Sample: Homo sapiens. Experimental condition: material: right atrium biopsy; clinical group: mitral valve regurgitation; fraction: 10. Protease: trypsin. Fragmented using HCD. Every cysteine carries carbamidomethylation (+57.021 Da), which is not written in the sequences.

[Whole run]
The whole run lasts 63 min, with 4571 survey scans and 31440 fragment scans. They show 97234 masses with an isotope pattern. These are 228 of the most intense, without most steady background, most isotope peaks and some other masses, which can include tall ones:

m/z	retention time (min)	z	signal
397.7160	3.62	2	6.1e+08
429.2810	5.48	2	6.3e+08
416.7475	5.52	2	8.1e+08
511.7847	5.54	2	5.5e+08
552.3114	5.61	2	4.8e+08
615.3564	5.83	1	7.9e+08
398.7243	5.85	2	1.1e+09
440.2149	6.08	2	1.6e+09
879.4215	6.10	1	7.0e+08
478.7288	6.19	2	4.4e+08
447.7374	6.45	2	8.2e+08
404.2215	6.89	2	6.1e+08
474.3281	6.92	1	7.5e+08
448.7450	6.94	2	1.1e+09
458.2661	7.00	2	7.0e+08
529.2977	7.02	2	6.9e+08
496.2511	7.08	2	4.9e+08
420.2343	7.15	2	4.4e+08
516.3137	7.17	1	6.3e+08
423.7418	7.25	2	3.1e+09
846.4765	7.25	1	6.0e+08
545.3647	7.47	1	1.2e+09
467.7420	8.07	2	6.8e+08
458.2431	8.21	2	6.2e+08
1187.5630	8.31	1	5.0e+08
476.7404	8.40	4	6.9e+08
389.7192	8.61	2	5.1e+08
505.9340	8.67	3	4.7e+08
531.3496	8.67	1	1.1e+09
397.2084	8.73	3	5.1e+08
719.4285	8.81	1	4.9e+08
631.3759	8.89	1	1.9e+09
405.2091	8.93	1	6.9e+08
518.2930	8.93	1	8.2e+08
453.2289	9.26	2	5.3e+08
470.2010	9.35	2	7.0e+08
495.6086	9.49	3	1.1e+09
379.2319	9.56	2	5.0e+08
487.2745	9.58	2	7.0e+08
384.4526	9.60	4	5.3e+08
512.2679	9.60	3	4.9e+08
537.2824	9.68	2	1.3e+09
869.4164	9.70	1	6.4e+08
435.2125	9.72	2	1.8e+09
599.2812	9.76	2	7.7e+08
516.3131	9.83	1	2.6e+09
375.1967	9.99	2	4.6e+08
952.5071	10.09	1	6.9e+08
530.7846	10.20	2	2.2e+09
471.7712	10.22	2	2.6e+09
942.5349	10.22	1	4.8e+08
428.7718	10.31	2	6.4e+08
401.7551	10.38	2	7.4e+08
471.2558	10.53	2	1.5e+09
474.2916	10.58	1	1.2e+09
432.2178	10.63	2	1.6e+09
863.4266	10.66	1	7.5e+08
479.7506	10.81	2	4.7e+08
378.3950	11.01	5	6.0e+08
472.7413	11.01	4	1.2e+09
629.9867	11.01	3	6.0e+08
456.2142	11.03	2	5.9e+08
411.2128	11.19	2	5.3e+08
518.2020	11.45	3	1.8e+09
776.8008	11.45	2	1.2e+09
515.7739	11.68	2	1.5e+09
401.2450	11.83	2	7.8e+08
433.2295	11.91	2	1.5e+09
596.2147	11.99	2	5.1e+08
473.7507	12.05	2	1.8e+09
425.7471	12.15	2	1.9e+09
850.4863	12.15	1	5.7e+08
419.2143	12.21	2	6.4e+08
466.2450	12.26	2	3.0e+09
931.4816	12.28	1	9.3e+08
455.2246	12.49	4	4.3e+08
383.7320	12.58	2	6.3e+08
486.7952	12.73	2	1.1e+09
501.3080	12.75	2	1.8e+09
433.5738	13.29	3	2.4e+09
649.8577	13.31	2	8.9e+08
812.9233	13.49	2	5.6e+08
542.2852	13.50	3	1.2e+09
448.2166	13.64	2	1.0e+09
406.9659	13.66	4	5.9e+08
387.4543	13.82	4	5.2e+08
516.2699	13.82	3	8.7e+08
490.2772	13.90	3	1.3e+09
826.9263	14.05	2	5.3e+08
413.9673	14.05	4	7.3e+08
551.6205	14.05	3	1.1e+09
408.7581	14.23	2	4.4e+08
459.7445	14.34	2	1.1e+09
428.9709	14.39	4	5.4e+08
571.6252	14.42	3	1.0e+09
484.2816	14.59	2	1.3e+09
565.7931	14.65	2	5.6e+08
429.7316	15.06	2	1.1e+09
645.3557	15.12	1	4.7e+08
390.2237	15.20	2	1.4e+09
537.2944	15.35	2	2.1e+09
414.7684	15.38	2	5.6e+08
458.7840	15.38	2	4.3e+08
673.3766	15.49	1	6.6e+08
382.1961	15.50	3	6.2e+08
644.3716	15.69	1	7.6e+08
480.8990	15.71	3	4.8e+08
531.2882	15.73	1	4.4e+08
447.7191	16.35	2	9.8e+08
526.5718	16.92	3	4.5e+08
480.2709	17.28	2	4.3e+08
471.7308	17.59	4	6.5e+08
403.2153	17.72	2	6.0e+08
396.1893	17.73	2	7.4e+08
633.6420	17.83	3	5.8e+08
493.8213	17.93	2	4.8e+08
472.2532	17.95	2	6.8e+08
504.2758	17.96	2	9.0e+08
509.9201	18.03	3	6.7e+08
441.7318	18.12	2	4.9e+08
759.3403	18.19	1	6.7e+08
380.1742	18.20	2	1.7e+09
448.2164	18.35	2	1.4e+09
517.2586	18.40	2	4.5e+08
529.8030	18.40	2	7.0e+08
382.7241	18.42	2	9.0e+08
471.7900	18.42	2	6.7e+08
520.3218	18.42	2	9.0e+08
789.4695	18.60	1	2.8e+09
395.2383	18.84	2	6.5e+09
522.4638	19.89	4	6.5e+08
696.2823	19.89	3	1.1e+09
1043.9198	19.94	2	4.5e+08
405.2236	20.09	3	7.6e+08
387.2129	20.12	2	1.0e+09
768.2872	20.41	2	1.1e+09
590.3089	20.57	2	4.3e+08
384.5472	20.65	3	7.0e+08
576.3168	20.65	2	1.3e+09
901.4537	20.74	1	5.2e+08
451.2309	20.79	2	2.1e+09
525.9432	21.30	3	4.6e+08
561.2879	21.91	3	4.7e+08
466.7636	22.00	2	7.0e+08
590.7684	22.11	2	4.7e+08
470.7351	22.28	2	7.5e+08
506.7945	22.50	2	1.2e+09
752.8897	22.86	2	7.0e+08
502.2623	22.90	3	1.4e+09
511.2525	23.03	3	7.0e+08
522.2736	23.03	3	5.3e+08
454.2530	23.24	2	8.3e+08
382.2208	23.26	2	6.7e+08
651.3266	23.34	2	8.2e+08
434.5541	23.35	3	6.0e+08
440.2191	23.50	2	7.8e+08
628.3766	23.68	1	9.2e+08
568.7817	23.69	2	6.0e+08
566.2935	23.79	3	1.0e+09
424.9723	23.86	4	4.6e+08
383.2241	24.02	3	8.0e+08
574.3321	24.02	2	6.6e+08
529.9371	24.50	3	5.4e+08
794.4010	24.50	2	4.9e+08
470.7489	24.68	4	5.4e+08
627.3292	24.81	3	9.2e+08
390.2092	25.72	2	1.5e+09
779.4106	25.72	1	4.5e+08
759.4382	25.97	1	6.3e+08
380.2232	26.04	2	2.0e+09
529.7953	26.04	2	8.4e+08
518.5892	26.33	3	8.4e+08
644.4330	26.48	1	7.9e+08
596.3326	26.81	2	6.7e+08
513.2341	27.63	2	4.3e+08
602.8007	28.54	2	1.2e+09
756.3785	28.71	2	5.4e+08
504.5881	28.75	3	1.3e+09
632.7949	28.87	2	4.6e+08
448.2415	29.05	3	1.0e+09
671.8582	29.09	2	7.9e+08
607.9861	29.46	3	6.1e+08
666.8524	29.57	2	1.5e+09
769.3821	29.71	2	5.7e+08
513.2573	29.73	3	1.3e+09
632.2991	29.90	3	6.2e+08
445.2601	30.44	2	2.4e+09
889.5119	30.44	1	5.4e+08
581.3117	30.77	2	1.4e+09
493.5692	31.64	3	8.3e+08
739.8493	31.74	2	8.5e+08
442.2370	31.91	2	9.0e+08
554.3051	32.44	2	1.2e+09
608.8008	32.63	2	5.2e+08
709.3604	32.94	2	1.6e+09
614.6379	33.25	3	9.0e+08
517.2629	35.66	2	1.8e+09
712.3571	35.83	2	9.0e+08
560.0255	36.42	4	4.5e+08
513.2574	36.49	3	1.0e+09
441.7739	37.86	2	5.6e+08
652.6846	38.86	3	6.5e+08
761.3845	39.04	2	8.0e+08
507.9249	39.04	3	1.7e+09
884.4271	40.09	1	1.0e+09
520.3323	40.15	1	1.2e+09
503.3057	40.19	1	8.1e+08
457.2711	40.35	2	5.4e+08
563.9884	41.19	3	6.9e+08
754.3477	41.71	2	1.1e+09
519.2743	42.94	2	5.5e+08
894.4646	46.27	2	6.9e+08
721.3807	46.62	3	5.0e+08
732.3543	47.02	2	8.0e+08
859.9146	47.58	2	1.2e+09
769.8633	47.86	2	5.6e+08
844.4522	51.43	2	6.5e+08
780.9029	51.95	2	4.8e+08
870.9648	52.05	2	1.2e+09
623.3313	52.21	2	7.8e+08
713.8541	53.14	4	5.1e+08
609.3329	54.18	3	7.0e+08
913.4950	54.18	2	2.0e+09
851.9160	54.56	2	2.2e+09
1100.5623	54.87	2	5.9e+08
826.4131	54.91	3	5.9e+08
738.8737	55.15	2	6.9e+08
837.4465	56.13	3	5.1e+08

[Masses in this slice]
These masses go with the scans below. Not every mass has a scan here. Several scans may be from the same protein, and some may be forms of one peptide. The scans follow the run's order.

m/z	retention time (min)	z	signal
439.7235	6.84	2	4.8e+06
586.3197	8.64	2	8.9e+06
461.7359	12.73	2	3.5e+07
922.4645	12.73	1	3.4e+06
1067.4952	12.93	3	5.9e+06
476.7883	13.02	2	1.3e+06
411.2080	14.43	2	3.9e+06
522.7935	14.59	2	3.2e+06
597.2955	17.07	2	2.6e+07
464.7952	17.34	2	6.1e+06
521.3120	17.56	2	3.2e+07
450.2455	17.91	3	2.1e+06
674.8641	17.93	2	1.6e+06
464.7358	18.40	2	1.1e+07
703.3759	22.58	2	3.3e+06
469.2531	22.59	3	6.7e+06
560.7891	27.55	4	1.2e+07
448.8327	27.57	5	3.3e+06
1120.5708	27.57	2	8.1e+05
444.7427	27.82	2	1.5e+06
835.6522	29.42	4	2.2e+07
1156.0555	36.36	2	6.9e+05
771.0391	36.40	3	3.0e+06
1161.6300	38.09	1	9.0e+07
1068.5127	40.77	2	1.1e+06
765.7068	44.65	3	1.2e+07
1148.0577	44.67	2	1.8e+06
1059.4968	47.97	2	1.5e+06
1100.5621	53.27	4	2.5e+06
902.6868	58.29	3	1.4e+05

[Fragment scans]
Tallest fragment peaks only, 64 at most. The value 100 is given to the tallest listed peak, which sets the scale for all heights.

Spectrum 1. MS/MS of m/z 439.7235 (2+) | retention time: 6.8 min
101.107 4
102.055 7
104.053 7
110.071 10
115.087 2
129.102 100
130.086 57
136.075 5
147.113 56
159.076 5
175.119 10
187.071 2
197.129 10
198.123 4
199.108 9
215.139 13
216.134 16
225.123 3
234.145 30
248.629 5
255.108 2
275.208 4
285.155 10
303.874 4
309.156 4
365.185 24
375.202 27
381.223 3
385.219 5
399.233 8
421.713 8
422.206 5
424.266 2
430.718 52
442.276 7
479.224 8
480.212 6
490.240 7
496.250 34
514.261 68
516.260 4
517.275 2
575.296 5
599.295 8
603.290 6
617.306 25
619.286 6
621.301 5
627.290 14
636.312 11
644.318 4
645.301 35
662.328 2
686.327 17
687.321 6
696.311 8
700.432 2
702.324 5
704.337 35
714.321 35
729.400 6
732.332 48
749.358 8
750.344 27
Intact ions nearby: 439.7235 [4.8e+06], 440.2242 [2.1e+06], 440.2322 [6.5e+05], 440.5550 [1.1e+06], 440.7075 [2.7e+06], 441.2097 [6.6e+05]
Marked peaks: [(147.113, "y1 +K"), (234.145, "y2 +S"), (365.185, "y3 +M"), (480.212, "y4 +D"), (636.312, "y5 +R"), (375.202, "y6++ +L"), (399.233, "b3 +ELR"), (514.261, "b4 +D"), (645.301, "b5 +M"), (732.332, "b6 +S"), (129.102, "y1-H2O"), (130.086, "y1-NH3"), (216.134, "y2-H2O"), (619.286, "y5-NH3"), (225.123, "b2-H2O"), (381.223, "b3-H2O"), (496.250, "b4-H2O"), (248.629, "b4-H2O++"), (627.290, "b5-H2O"), (714.321, "b6-H2O"), (102.055, "a1"), (215.139, "a2"), (617.306, "a5"), (704.337, "a6"), (430.718, "p-H2O++"), (385.219, "int(LRD)"), (516.260, "int(LRDM)"), (101.107, "imm. K"), (104.053, "imm. M")]
ID: ELRDMSK (99%)

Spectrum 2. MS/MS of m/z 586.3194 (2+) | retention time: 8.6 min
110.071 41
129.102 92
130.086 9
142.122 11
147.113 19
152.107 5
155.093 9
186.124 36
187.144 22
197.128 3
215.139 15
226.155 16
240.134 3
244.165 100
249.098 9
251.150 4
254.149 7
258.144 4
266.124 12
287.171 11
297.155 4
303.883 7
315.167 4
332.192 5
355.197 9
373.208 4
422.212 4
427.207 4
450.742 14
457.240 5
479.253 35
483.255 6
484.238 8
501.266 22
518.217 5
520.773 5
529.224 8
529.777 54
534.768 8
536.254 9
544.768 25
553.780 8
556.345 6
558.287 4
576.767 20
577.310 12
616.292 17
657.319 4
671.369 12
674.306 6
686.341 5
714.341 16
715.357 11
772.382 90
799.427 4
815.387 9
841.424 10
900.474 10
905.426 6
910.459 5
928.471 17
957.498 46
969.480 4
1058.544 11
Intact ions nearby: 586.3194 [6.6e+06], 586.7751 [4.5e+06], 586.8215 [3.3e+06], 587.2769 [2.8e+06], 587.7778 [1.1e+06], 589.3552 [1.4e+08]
Marked peaks: [(147.113, "y1 +K"), (244.165, "y2 +P"), (373.208, "y3 +E"), (501.266, "y4 +Q"), (616.292, "y5 +D"), (715.357, "y6 +V"), (772.382, "y7 +G"), (900.474, "y8 +K"), (450.742, "y8++"), (957.498, "y9 +G"), (479.253, "y9++"), (1058.544, "y10 +T"), (529.777, "y10++"), (215.139, "b2 +LT"), (556.345, "b6"), (671.369, "b7 +D"), (799.427, "b8 +Q"), (928.471, "b9 +E"), (129.102, "y1-H2O"), (130.086, "y1-NH3"), (226.155, "y2-H2O"), (355.197, "y3-H2O"), (483.255, "y4-H2O"), (484.238, "y4-NH3"), (520.773, "y10-H2O++"), (197.128, "b2-H2O"), (254.149, "b3-H2O"), (910.459, "b9-H2O"), (187.144, "a2"), (577.310, "p-H2O++"), (186.124, "int(GK)"), (287.171, "int(TGK)")]
ID: LTGKGVDQEPK (99%)

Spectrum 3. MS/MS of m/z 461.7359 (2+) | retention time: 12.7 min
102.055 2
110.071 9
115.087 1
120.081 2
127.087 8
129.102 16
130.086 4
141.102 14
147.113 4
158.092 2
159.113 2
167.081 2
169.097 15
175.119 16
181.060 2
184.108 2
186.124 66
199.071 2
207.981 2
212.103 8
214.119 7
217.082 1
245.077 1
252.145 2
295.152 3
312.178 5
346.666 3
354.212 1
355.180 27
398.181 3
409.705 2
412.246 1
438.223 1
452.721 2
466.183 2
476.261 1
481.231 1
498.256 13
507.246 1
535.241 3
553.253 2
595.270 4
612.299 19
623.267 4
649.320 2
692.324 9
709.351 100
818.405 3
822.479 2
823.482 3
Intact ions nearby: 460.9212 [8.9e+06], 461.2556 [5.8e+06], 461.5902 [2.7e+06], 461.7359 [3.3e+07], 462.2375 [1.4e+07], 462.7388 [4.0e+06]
Marked peaks: [(175.119, "y1 +R"), (312.178, "y2 +H"), (498.256, "y3 +W"), (612.299, "y4 +N"), (709.351, "y5 +P"), (355.180, "y5++"), (214.119, "b2 +NV"), (158.092, "y1-NH3"), (295.152, "y2-NH3"), (481.231, "y3-NH3"), (595.270, "y4-NH3"), (692.324, "y5-NH3"), (346.666, "y5-NH3++"), (186.124, "a2"), (184.108, "int(PN-CO)"), (212.103, "int(PN)"), (398.181, "int(PNW)"), (535.241, "int(PNWH)"), (110.071, "imm. H")]
ID: NVPNWHR (99%)

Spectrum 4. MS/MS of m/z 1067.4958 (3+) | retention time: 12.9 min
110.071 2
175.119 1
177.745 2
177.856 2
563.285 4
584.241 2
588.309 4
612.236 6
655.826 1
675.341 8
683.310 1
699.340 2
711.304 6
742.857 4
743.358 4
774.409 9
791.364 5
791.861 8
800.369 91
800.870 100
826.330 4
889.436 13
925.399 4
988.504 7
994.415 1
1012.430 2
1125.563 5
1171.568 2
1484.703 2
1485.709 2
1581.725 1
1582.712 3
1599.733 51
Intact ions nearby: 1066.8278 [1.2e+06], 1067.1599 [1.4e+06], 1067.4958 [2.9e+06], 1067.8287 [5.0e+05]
Marked peaks: nothing assigned
ID: no peptide assigned

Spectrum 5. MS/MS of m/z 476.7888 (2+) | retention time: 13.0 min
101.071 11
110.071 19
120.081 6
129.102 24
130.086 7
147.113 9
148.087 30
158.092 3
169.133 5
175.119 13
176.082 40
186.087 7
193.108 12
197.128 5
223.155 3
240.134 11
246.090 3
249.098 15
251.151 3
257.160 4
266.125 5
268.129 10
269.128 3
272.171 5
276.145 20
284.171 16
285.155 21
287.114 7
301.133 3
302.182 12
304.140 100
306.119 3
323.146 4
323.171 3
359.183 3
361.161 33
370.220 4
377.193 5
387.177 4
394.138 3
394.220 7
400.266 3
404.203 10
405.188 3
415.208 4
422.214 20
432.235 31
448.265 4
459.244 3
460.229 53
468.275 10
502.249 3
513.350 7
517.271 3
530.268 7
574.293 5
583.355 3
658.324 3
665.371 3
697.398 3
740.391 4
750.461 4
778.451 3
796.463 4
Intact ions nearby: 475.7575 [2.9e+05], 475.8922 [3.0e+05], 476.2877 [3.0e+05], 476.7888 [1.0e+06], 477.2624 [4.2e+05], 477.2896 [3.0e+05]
Marked peaks: [(175.119, "y1 +R"), (583.355, "y5"), (697.398, "y6 +N"), (796.463, "y7 +V"), (370.220, "b3 +RVN"), (665.371, "b6 +PPT"), (778.451, "b7 +L"), (158.092, "y1-NH3"), (750.461, "a7"), (468.275, "p-NH3++")]
ID: RVNPPTLR (90%)

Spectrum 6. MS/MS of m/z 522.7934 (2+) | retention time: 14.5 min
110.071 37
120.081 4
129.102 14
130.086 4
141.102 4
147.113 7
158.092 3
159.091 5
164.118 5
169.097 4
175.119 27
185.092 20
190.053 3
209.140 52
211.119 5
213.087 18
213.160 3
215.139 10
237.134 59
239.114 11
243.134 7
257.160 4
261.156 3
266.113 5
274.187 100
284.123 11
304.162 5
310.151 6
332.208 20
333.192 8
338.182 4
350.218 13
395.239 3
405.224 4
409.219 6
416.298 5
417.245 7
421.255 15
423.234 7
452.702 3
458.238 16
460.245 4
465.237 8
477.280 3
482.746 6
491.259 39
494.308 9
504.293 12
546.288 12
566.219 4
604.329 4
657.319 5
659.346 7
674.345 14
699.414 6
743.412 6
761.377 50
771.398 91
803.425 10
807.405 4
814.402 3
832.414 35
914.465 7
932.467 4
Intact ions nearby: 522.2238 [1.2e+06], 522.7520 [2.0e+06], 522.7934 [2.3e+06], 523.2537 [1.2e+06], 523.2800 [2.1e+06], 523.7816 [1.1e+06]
Marked peaks: [(175.119, "y1 +R"), (274.187, "y2 +V"), (771.398, "b7"), (158.092, "y1-NH3"), (257.160, "y2-NH3"), (914.465, "y8-NH3")]
ID: LSGREIDVR (85%)

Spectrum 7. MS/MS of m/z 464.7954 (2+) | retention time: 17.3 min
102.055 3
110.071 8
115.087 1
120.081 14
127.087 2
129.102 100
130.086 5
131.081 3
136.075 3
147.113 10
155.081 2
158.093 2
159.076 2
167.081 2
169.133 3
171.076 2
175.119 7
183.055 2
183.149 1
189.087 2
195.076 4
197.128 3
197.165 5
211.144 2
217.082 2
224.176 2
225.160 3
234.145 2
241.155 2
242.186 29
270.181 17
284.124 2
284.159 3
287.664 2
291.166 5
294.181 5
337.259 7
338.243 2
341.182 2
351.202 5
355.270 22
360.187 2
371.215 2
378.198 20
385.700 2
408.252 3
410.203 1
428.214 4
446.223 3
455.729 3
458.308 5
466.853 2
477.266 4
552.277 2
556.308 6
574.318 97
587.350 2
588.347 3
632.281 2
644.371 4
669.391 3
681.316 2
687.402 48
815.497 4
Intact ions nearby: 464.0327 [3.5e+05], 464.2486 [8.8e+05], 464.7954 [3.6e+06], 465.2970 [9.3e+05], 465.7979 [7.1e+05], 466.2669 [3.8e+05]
Marked peaks: [(147.113, "y1 +K"), (234.145, "y2 +S"), (291.166, "y3 +G"), (378.198, "y4 +S"), (477.266, "y5 +V"), (574.318, "y6 +P"), (287.664, "y6++"), (687.402, "y7 +I"), (815.497, "y8 +K"), (408.252, "y8++"), (242.186, "b2 +LK"), (355.270, "b3 +I"), (129.102, "y1-H2O"), (130.086, "y1-NH3"), (360.187, "y4-H2O"), (556.308, "y6-H2O"), (669.391, "y7-H2O"), (224.176, "b2-H2O"), (225.160, "b2-NH3"), (337.259, "b3-H2O"), (338.243, "b3-NH3"), (169.133, "int(PV-CO)"), (183.149, "int(IP-CO)"), (197.128, "int(PV)"), (211.144, "int(IP)"), (284.159, "int(PVS)"), (341.182, "int(PVSG)"), (428.214, "int(PVSGS)")]
ID: LKIPVSGSK (99%)

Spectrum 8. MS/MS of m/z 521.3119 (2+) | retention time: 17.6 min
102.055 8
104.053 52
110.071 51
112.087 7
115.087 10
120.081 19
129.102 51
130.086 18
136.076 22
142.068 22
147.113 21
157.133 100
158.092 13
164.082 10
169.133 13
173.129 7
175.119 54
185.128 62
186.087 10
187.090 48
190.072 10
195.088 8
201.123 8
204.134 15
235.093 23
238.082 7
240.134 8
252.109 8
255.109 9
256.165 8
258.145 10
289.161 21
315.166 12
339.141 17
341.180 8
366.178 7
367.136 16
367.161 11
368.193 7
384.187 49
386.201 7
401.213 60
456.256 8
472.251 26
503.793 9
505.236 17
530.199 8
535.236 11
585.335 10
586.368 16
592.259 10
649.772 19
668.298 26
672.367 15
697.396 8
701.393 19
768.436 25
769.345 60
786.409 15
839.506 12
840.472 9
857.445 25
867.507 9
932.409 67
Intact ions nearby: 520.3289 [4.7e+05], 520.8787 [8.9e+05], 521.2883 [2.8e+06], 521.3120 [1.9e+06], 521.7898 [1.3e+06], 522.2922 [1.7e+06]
Marked peaks: [(175.119, "y1 +R"), (586.368, "y6"), (701.393, "y7 +D"), (185.128, "b2 +AL"), (456.256, "b4 +RD"), (697.396, "b7 +AGL"), (768.436, "b8 +A"), (867.507, "b9 +V"), (158.092, "y1-NH3"), (840.472, "y8-NH3"), (157.133, "a2"), (839.506, "a9"), (112.087, "imm. R-NH3")]
ID: ALRDAGLAVR (99%)

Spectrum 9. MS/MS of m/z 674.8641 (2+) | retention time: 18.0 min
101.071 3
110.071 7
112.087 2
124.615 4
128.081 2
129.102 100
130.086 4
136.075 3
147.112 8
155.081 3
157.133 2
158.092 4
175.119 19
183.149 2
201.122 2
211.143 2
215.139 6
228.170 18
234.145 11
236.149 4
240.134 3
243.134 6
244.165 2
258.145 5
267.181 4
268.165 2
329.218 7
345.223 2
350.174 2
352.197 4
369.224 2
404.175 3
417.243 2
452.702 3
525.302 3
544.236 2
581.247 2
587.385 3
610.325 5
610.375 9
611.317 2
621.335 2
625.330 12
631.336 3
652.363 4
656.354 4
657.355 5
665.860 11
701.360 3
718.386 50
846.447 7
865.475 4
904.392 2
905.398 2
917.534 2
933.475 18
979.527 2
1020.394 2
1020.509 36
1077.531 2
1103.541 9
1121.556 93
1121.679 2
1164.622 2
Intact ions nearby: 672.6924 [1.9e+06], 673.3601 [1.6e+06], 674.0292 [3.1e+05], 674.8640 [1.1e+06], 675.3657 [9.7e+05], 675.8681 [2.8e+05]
Marked peaks: [(175.119, "y1 +R"), (417.243, "y3 +LE"), (621.335, "y5 +GF"), (718.386, "y6 +P"), (846.447, "y7 +Q"), (933.475, "y8 +S"), (1020.509, "y9 +S"), (1121.556, "y10 +T"), (625.330, "y11++ +K"), (228.170, "b2 +VK"), (329.218, "b3 +T"), (631.336, "b6 +SSQ"), (158.092, "y1-NH3"), (701.360, "y6-NH3"), (1103.541, "y10-H2O"), (211.143, "b2-NH3"), (665.860, "p-H2O++"), (155.081, "int(PG)"), (215.139, "int(LE-CO)"), (243.134, "int(LE)"), (404.175, "int(TSSQ)"), (101.071, "imm. Q"), (112.087, "imm. R-NH3")]
ID: VKTSSQPGFLER (99%)

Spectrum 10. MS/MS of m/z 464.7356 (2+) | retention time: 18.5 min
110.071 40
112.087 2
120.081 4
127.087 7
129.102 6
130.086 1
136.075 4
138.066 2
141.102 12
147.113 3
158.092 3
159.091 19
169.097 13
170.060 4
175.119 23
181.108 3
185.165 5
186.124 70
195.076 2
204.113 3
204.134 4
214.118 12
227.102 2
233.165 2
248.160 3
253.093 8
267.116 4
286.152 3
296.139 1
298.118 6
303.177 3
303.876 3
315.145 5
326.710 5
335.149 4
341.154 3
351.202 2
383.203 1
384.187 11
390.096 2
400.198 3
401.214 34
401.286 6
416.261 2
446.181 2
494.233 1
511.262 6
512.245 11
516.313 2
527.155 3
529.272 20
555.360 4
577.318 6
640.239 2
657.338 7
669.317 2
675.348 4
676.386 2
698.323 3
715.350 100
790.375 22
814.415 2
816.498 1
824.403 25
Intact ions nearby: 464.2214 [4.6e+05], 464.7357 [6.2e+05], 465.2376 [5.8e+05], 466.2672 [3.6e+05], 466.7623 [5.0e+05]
Marked peaks: [(175.119, "y1 +R"), (401.214, "y3 +PE"), (529.272, "y4 +Q"), (715.350, "y5 +W"), (814.415, "y6 +V"), (214.118, "b2 +NV"), (400.198, "b3 +W"), (158.092, "y1-NH3"), (286.152, "y2-H2O"), (383.203, "y3-H2O"), (384.187, "y3-NH3"), (511.262, "y4-H2O"), (512.245, "y4-NH3"), (698.323, "y5-NH3"), (186.124, "a2"), (227.102, "int(PE)"), (315.145, "int(WQ)"), (112.087, "imm. R-NH3"), (159.091, "imm. W")]
ID: NVWQPER (99%)

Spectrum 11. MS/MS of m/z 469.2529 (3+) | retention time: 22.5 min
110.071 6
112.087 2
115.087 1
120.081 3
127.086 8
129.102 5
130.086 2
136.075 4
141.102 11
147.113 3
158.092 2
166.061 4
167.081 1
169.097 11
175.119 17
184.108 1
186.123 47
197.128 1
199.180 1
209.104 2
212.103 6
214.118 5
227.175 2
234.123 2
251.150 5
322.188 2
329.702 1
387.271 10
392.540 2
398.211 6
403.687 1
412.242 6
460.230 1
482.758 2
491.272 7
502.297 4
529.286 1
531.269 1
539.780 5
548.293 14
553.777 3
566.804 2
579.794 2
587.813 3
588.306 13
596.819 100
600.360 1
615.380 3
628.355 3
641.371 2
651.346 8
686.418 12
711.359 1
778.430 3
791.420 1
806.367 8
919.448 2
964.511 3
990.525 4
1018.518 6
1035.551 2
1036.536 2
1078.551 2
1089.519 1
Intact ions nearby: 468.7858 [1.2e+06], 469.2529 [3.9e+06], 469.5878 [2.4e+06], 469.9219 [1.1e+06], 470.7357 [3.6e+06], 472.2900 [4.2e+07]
Compared with scan 3, the neutral mass is about 483.28 Da heavier. Recurring here: that scan's b2 and y1. Moved by the same mass, divided by the ion's charge: that scan's y5++ to 596.819 (y9++ here).
Marked peaks: [(175.119, "y1 +R"), (387.271, "y3 +LV"), (502.297, "y4 +D"), (329.702, "y5++ +R"), (491.272, "y7++ +WH"), (548.293, "y8++ +N"), (596.819, "y9++ +P"), (214.118, "b2 +NV"), (158.092, "y1-NH3"), (641.371, "y5-NH3"), (778.430, "y6-NH3"), (964.511, "y7-NH3"), (482.758, "y7-NH3++"), (1078.551, "y8-NH3"), (539.780, "y8-NH3++"), (587.813, "y9-H2O++"), (588.306, "y9-NH3++"), (186.123, "a2"), (184.108, "int(PN-CO)"), (197.128, "int(VP)"), (212.103, "int(PN)"), (806.367, "int(PNWHRD)"), (110.071, "imm. H"), (112.087, "imm. R-NH3")]
ID: NVPNWHRDLVR (99%)

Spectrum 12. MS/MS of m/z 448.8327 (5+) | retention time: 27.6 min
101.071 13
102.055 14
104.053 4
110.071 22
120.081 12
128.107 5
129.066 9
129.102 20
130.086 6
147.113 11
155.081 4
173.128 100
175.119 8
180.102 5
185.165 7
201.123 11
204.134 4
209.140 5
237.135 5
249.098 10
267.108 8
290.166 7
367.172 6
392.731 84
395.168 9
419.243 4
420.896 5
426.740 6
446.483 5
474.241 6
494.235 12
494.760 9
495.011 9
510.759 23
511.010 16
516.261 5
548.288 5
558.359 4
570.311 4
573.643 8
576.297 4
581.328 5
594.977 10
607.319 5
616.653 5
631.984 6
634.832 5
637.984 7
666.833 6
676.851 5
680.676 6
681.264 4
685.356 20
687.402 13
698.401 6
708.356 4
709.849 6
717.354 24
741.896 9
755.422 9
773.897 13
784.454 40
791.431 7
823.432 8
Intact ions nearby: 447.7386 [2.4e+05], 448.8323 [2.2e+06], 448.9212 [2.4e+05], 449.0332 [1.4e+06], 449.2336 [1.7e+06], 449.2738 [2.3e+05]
Marked peaks: [(147.113, "y1 +K"), (666.833, "y10++"), (717.354, "y11++ +T"), (773.897, "y12++ +I"), (823.432, "y13++ +V"), (594.977, "y14+++ +H"), (637.984, "y15+++ +E"), (680.676, "y17+++ +GA"), (201.123, "b2 +SL"), (129.102, "y1-H2O"), (130.086, "y1-NH3"), (634.832, "y10-CH4SO++"), (685.356, "y11-CH4SO++"), (708.356, "y11-H2O++"), (741.896, "y12-CH4SO++"), (791.431, "y13-CH4SO++"), (173.128, "a2"), (395.168, "int(GAEH)"), (102.055, "imm. E"), (104.053, "imm. M"), (110.071, "imm. H")]
ID: SLGAEHVITEEELRRPEM(ox)K (90%)

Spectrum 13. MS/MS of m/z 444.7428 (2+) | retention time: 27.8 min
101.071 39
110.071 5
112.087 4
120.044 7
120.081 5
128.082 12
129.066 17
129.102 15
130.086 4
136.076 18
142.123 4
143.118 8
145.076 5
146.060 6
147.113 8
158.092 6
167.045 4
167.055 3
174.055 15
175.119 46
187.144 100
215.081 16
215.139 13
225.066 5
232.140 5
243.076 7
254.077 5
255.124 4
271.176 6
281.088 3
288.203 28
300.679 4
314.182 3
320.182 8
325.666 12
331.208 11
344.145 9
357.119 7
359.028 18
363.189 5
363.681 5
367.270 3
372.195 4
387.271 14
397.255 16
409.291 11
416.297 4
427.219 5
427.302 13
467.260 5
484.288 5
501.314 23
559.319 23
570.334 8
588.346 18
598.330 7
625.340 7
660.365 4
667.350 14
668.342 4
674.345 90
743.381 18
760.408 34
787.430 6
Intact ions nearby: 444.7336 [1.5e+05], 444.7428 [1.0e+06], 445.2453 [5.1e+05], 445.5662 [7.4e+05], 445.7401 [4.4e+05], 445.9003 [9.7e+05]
Marked peaks: [(175.119, "y1 +R"), (232.140, "y2 +G"), (331.208, "y3 +V"), (559.319, "y5 +DI"), (674.345, "y6 +D"), (787.430, "y7 +L"), (215.139, "b2 +TL"), (158.092, "y1-NH3"), (314.182, "y3-NH3"), (187.144, "a2"), (344.145, "int(LDD)"), (112.087, "imm. R-NH3")]
ID: TLDDIVGR (99%)

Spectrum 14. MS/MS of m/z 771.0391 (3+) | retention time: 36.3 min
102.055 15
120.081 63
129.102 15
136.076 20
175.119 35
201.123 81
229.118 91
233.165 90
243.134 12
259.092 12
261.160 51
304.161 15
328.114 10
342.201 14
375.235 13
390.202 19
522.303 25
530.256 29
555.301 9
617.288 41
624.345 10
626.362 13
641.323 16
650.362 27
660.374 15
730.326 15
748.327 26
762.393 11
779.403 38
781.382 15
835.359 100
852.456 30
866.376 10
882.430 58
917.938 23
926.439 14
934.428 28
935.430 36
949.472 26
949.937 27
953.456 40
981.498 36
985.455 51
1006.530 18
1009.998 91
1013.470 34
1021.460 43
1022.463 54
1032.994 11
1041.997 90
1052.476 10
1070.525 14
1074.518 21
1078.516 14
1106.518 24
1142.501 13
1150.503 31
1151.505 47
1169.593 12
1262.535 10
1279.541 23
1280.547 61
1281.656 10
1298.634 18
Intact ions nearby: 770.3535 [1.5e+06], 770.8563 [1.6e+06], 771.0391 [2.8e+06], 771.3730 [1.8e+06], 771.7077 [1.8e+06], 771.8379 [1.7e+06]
Marked peaks: [(175.119, "y1 +R"), (375.235, "y3 +TV"), (522.303, "y4 +F"), (650.362, "y5 +Q"), (779.403, "y6 +E"), (390.202, "y6++"), (926.439, "y7 +M(ox)"), (1013.470, "y8 +S"), (730.326, "y12++"), (949.937, "y16++"), (985.455, "y17++ +A"), (1041.997, "y18++ +L"), (1106.518, "y19++ +E"), (229.118, "b2 +VE"), (342.201, "b3 +L"), (626.362, "b6 +AGR"), (852.456, "b8 +PE"), (1006.530, "b10 +PG"), (1169.593, "b11 +Y"), (1298.634, "b12 +E"), (949.472, "y8-CH4SO"), (1078.516, "y9-CH4SO"), (917.938, "y16-CH4SO++"), (953.456, "y17-CH4SO++"), (1009.998, "y18-CH4SO++"), (1032.994, "y18-H2O++"), (1074.518, "y19-CH4SO++"), (201.123, "a2"), (243.134, "int(EL)"), (102.055, "imm. E"), (120.081, "imm. F"), (136.076, "imm. Y")]
ID: VELAGRPEPGYESM(ox)EQFTVR (99%)
Probably mixed in: FLEESVSMSPEER/2 at m/z 770.35, with b2 261.160, y2 304.161, y4 530.256, y5 617.288, y6 748.327, y7 835.359, y8 934.428, y9 1021.460, y10 1150.503, y11 1279.541

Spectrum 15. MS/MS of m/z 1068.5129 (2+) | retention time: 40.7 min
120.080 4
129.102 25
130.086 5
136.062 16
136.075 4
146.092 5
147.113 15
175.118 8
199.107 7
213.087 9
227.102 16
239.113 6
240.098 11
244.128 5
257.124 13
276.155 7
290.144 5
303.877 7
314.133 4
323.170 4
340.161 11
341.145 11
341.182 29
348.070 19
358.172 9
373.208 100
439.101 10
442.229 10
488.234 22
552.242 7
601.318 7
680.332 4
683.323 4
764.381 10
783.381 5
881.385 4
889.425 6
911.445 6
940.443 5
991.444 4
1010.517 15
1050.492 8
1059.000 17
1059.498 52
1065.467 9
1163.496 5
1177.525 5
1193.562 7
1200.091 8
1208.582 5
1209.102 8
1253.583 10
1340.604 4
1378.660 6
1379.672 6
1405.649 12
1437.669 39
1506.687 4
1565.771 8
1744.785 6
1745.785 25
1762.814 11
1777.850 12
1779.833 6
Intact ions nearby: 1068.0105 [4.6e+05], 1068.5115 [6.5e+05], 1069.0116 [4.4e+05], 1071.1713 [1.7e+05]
Marked peaks: [(147.113, "y1 +K"), (276.155, "y2 +E"), (373.208, "y3 +P"), (488.234, "y4 +D"), (601.318, "y5 +I"), (764.381, "y6 +Y"), (911.445, "y7 +F"), (1253.583, "y10 +PNM"), (1437.669, "y12 +PS"), (1565.771, "y13 +K"), (783.381, "y13++"), (1777.850, "y15 +PD"), (889.425, "y15++"), (257.124, "b2 +QQ"), (358.172, "b3 +T"), (1762.814, "b15"), (129.102, "y1-H2O"), (130.086, "y1-NH3"), (239.113, "b2-H2O"), (240.098, "b2-NH3"), (340.161, "b3-H2O"), (341.145, "b3-NH3"), (552.242, "b5-H2O"), (680.332, "b6-H2O"), (1744.785, "b15-H2O"), (1745.785, "b15-NH3"), (1059.000, "p-H2O++"), (1059.498, "p-NH3++"), (199.107, "int(TP)"), (213.087, "int(PD)"), (227.102, "int(PE)"), (244.128, "int(DK)"), (314.133, "int(TPD)"), (341.182, "int(PDK)"), (442.229, "int(TPDK)"), (120.080, "imm. F"), (136.075, "imm. Y")]
ID: QQTPDKPSPNMFYIDPEK selected as M+1 (99%)

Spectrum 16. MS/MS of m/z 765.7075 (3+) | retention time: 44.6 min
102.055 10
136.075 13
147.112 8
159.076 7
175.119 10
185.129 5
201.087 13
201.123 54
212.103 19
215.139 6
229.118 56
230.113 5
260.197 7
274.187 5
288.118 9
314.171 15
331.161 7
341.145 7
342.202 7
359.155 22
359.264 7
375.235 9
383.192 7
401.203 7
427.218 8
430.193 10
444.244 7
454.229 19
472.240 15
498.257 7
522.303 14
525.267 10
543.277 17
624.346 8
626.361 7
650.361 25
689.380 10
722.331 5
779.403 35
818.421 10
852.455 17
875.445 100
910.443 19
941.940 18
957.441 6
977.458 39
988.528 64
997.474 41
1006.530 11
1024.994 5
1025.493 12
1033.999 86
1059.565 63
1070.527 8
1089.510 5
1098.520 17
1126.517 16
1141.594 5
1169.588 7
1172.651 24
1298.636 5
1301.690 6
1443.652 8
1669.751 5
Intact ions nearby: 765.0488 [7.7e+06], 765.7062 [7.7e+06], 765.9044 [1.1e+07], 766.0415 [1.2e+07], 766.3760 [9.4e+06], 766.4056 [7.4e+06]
Compared with scan 14, this peptide measures about 15.99 Da lighter. Recurring here: that scan's b10, b11, b12, y1, y3, y4, y5 and y6. Shifted by that mass, divided by the ion's charge: scan 14's y7 to 910.443, y8 to 997.474, y12++ to 722.331, y16++ to 941.940, y17++ to 977.458.
Marked peaks: [(175.119, "y1 +R"), (274.187, "y2 +V"), (375.235, "y3 +T"), (522.303, "y4 +F"), (650.361, "y5 +Q"), (779.403, "y6 +E"), (910.443, "y7 +M"), (997.474, "y8 +S"), (1126.517, "y9 +E"), (1443.652, "y12 +PGY"), (722.331, "y12++"), (1669.751, "y14 +PE"), (941.940, "y16++ +GR"), (977.458, "y17++ +A"), (1033.999, "y18++ +L"), (1098.520, "y19++ +E"), (229.118, "b2 +VE"), (342.202, "b3 +L"), (626.361, "b6 +AGR"), (852.455, "b8 +PE"), (1006.530, "b10 +PG"), (1169.588, "b11 +Y"), (1298.636, "b12 +E"), (1024.994, "y18-H2O++"), (1025.493, "y18-NH3++"), (1089.510, "y19-H2O++"), (988.528, "b10-H2O"), (201.123, "a2"), (1141.594, "a11"), (185.129, "int(LA)"), (314.171, "int(ELA)"), (102.055, "imm. E"), (136.075, "imm. Y")]
ID: VELAGRPEPGYESMEQFTVR (99%)
Probably mixed in: ASAELALGENSEVLK/2 at m/z 765.90, with y1 147.112, b2 159.076, b3 230.113, y2 260.197, b4 359.155, y3 359.264, b5 472.240, b6 543.277, y6 689.380, y7 818.421, y8 875.445, y10 1059.565, y11 1172.651, y12 1301.690

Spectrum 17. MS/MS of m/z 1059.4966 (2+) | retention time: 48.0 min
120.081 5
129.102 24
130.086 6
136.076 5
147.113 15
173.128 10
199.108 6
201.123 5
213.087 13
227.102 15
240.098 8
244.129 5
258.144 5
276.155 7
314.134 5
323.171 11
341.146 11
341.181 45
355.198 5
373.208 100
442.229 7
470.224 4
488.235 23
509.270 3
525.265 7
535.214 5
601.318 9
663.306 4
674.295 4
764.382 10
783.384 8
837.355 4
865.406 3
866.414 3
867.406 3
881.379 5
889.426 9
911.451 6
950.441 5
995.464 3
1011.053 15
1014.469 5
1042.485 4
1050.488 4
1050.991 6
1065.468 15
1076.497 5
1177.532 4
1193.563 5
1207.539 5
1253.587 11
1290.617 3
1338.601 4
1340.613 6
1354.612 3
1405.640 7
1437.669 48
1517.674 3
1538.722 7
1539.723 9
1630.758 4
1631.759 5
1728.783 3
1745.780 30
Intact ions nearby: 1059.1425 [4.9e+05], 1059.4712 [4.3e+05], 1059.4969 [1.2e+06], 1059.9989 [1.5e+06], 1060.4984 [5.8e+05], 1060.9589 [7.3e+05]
Marked peaks: [(147.113, "y1 +K"), (276.155, "y2 +E"), (373.208, "y3 +P"), (488.235, "y4 +D"), (601.318, "y5 +I"), (764.382, "y6 +Y"), (911.451, "y7 +F"), (1042.485, "y8 +M"), (1253.587, "y10 +PN"), (1340.613, "y11 +S"), (1437.669, "y12 +P"), (783.384, "y13++ +K"), (889.426, "y15++ +PD"), (240.098, "b2 +(pyro)-QQ"), (341.146, "b3 +T"), (865.406, "b8"), (1076.497, "b10 +PN"), (1207.539, "b11 +M"), (1354.612, "b12 +F"), (1517.674, "b13 +Y"), (1630.758, "b14 +I"), (1745.780, "b15 +D"), (129.102, "y1-H2O"), (130.086, "y1-NH3"), (258.144, "y2-H2O"), (355.198, "y3-H2O"), (470.224, "y4-H2O"), (995.464, "y17-NH3++"), (535.214, "b5-H2O"), (663.306, "b6-H2O"), (1050.488, "p-H2O++"), (1050.991, "p-NH3++"), (199.108, "int(TP)"), (213.087, "int(PD)"), (227.102, "int(PE)"), (244.129, "int(DK)"), (314.134, "int(TPD)"), (341.181, "int(PDK)"), (442.229, "int(TPDK)"), (525.265, "int(PDKPS)"), (674.295, "int(PSPNMF)"), (120.081, "imm. F"), (136.076, "imm. Y"), (866.414, "b8 M+1"), (1631.759, "b14 M+1")]
ID: (pyro)-QQTPDKPSPNMFYIDPEK (99%)

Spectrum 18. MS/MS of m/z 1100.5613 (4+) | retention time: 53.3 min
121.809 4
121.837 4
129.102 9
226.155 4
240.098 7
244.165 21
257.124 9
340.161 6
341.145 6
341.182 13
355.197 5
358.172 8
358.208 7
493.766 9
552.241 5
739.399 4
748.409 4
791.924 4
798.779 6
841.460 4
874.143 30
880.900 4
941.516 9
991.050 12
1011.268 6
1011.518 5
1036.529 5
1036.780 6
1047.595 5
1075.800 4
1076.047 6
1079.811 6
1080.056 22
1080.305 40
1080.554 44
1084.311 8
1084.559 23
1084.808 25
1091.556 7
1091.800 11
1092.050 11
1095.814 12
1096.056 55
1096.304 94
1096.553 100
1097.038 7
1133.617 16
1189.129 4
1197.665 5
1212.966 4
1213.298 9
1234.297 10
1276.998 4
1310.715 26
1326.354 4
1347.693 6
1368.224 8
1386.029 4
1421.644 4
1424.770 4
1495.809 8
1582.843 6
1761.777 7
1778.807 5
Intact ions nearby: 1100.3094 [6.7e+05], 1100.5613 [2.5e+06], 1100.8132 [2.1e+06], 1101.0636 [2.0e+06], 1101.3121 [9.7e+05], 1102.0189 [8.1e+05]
Marked peaks: [(244.165, "y2 +PK"), (358.208, "y3 +N"), (493.766, "y8++"), (1495.809, "y13"), (748.409, "y13++"), (1582.843, "y14 +S"), (791.924, "y14++"), (841.460, "y15++ +V"), (941.516, "y17++ +TV"), (991.050, "y18++ +V"), (1047.595, "y19++ +I"), (1133.617, "y21++ +GD"), (1197.665, "y22++ +K"), (798.779, "y22+++"), (1310.715, "y24++ +PE"), (874.143, "y24+++"), (1368.224, "y25++ +D"), (1424.770, "y26++ +I"), (1234.297, "y33+++"), (1276.998, "y34+++ +K"), (257.124, "b2 +QQ"), (358.172, "b3 +T"), (1778.807, "b15"), (129.102, "y1-H2O"), (226.155, "y2-H2O"), (341.182, "y3-NH3"), (739.399, "y13-H2O++"), (240.098, "b2-NH3"), (340.161, "b3-H2O"), (341.145, "b3-NH3"), (552.241, "b5-H2O"), (1761.777, "b15-NH3"), (880.900, "b15-H2O++"), (1084.311, "p-CH4SO++++"), (1095.814, "p-H2O++++"), (1096.056, "p-NH3++++"), (355.197, "int(PEK)"), (1084.559, "p-CH4SO++++ M+1"), (1084.808, "p-CH4SO++++ M+2"), (1096.304, "p-NH3++++ M+1"), (1096.553, "p-NH3++++ M+2")]
ID: QQTPDKPSPNM(ox)FYIDPEKGDIVTVVSPALLDRETLENPK selected as M+1 (80%)

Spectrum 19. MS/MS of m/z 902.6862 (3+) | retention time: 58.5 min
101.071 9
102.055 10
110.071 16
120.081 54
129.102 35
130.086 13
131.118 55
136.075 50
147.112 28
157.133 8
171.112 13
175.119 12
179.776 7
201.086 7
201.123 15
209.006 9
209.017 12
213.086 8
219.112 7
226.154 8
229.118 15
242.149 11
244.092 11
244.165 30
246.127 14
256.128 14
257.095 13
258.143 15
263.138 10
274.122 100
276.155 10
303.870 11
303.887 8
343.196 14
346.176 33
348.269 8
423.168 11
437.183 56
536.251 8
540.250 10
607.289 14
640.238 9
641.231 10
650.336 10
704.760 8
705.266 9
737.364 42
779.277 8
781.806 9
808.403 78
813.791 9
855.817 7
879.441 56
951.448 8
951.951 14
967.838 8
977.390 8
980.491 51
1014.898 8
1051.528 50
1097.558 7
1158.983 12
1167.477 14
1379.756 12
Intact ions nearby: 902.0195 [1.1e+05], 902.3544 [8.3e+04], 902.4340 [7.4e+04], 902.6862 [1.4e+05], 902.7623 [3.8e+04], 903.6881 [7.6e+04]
Marked peaks: nothing assigned
ID: none found

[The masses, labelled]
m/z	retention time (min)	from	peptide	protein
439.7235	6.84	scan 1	ELRDMSK	SGCE
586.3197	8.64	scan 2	LTGKGVDQEPK	CDH13
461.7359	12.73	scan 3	NVPNWHR	RAN
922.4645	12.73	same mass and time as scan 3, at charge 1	NVPNWHR	RAN
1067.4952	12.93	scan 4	unknown	-
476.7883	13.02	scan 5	RVNPPTLR	INF2
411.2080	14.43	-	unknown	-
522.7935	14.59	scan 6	LSGREIDVR	HNRNPM (or a close relative)
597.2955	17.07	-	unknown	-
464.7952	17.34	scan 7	LKIPVSGSK	COA1
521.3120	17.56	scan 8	ALRDAGLAVR	ATIC
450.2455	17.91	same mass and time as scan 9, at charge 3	VKTSSQPGFLER	TMEM43
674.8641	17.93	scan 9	VKTSSQPGFLER	TMEM43
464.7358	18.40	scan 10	NVWQPER	SGCE
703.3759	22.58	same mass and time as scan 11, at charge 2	NVPNWHRDLVR	RAN
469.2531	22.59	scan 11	NVPNWHRDLVR	RAN
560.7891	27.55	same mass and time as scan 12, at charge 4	SLGAEHVITEEELRRPEM(ox)K	MECR
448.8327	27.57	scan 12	SLGAEHVITEEELRRPEM(ox)K	MECR
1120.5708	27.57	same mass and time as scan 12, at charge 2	SLGAEHVITEEELRRPEM(ox)K	MECR
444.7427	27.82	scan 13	TLDDIVGR	DST
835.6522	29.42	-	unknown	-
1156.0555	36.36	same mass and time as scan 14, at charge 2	VELAGRPEPGYESM(ox)EQFTVR	TRIM54
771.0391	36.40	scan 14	VELAGRPEPGYESM(ox)EQFTVR	TRIM54
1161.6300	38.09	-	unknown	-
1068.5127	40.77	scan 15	QQTPDKPSPNMFYIDPEK selected as M+1	CDH13
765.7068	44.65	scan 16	VELAGRPEPGYESMEQFTVR	TRIM54
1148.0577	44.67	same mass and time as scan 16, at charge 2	VELAGRPEPGYESMEQFTVR	TRIM54
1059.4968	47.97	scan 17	(pyro)-QQTPDKPSPNMFYIDPEK	CDH13
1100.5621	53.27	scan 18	QQTPDKPSPNM(ox)FYIDPEKGDIVTVVSPALLDRETLENPK selected as M+1 (uncertain)	CDH13, if the peptide is right
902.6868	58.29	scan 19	unknown	-

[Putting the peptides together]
- Scans 1 and 10: 2 peptides of Epsilon-sarcoglycan (SGCE, O43556). These scans cover residues 189-195 and 370-376 of its 437 residues.
- Scans 2, 15 and 17: 2 peptides of Cadherin-13 (CDH13, P55290). These scans cover residues 175-185 and 288-305 of its 713 residues. Scan 18 may belong here too.
- Scans 3 and 11: 2 peptides of GTP-binding nuclear protein Ran (RAN, P62826). These scans cover residues 100-110 of its 216 residues.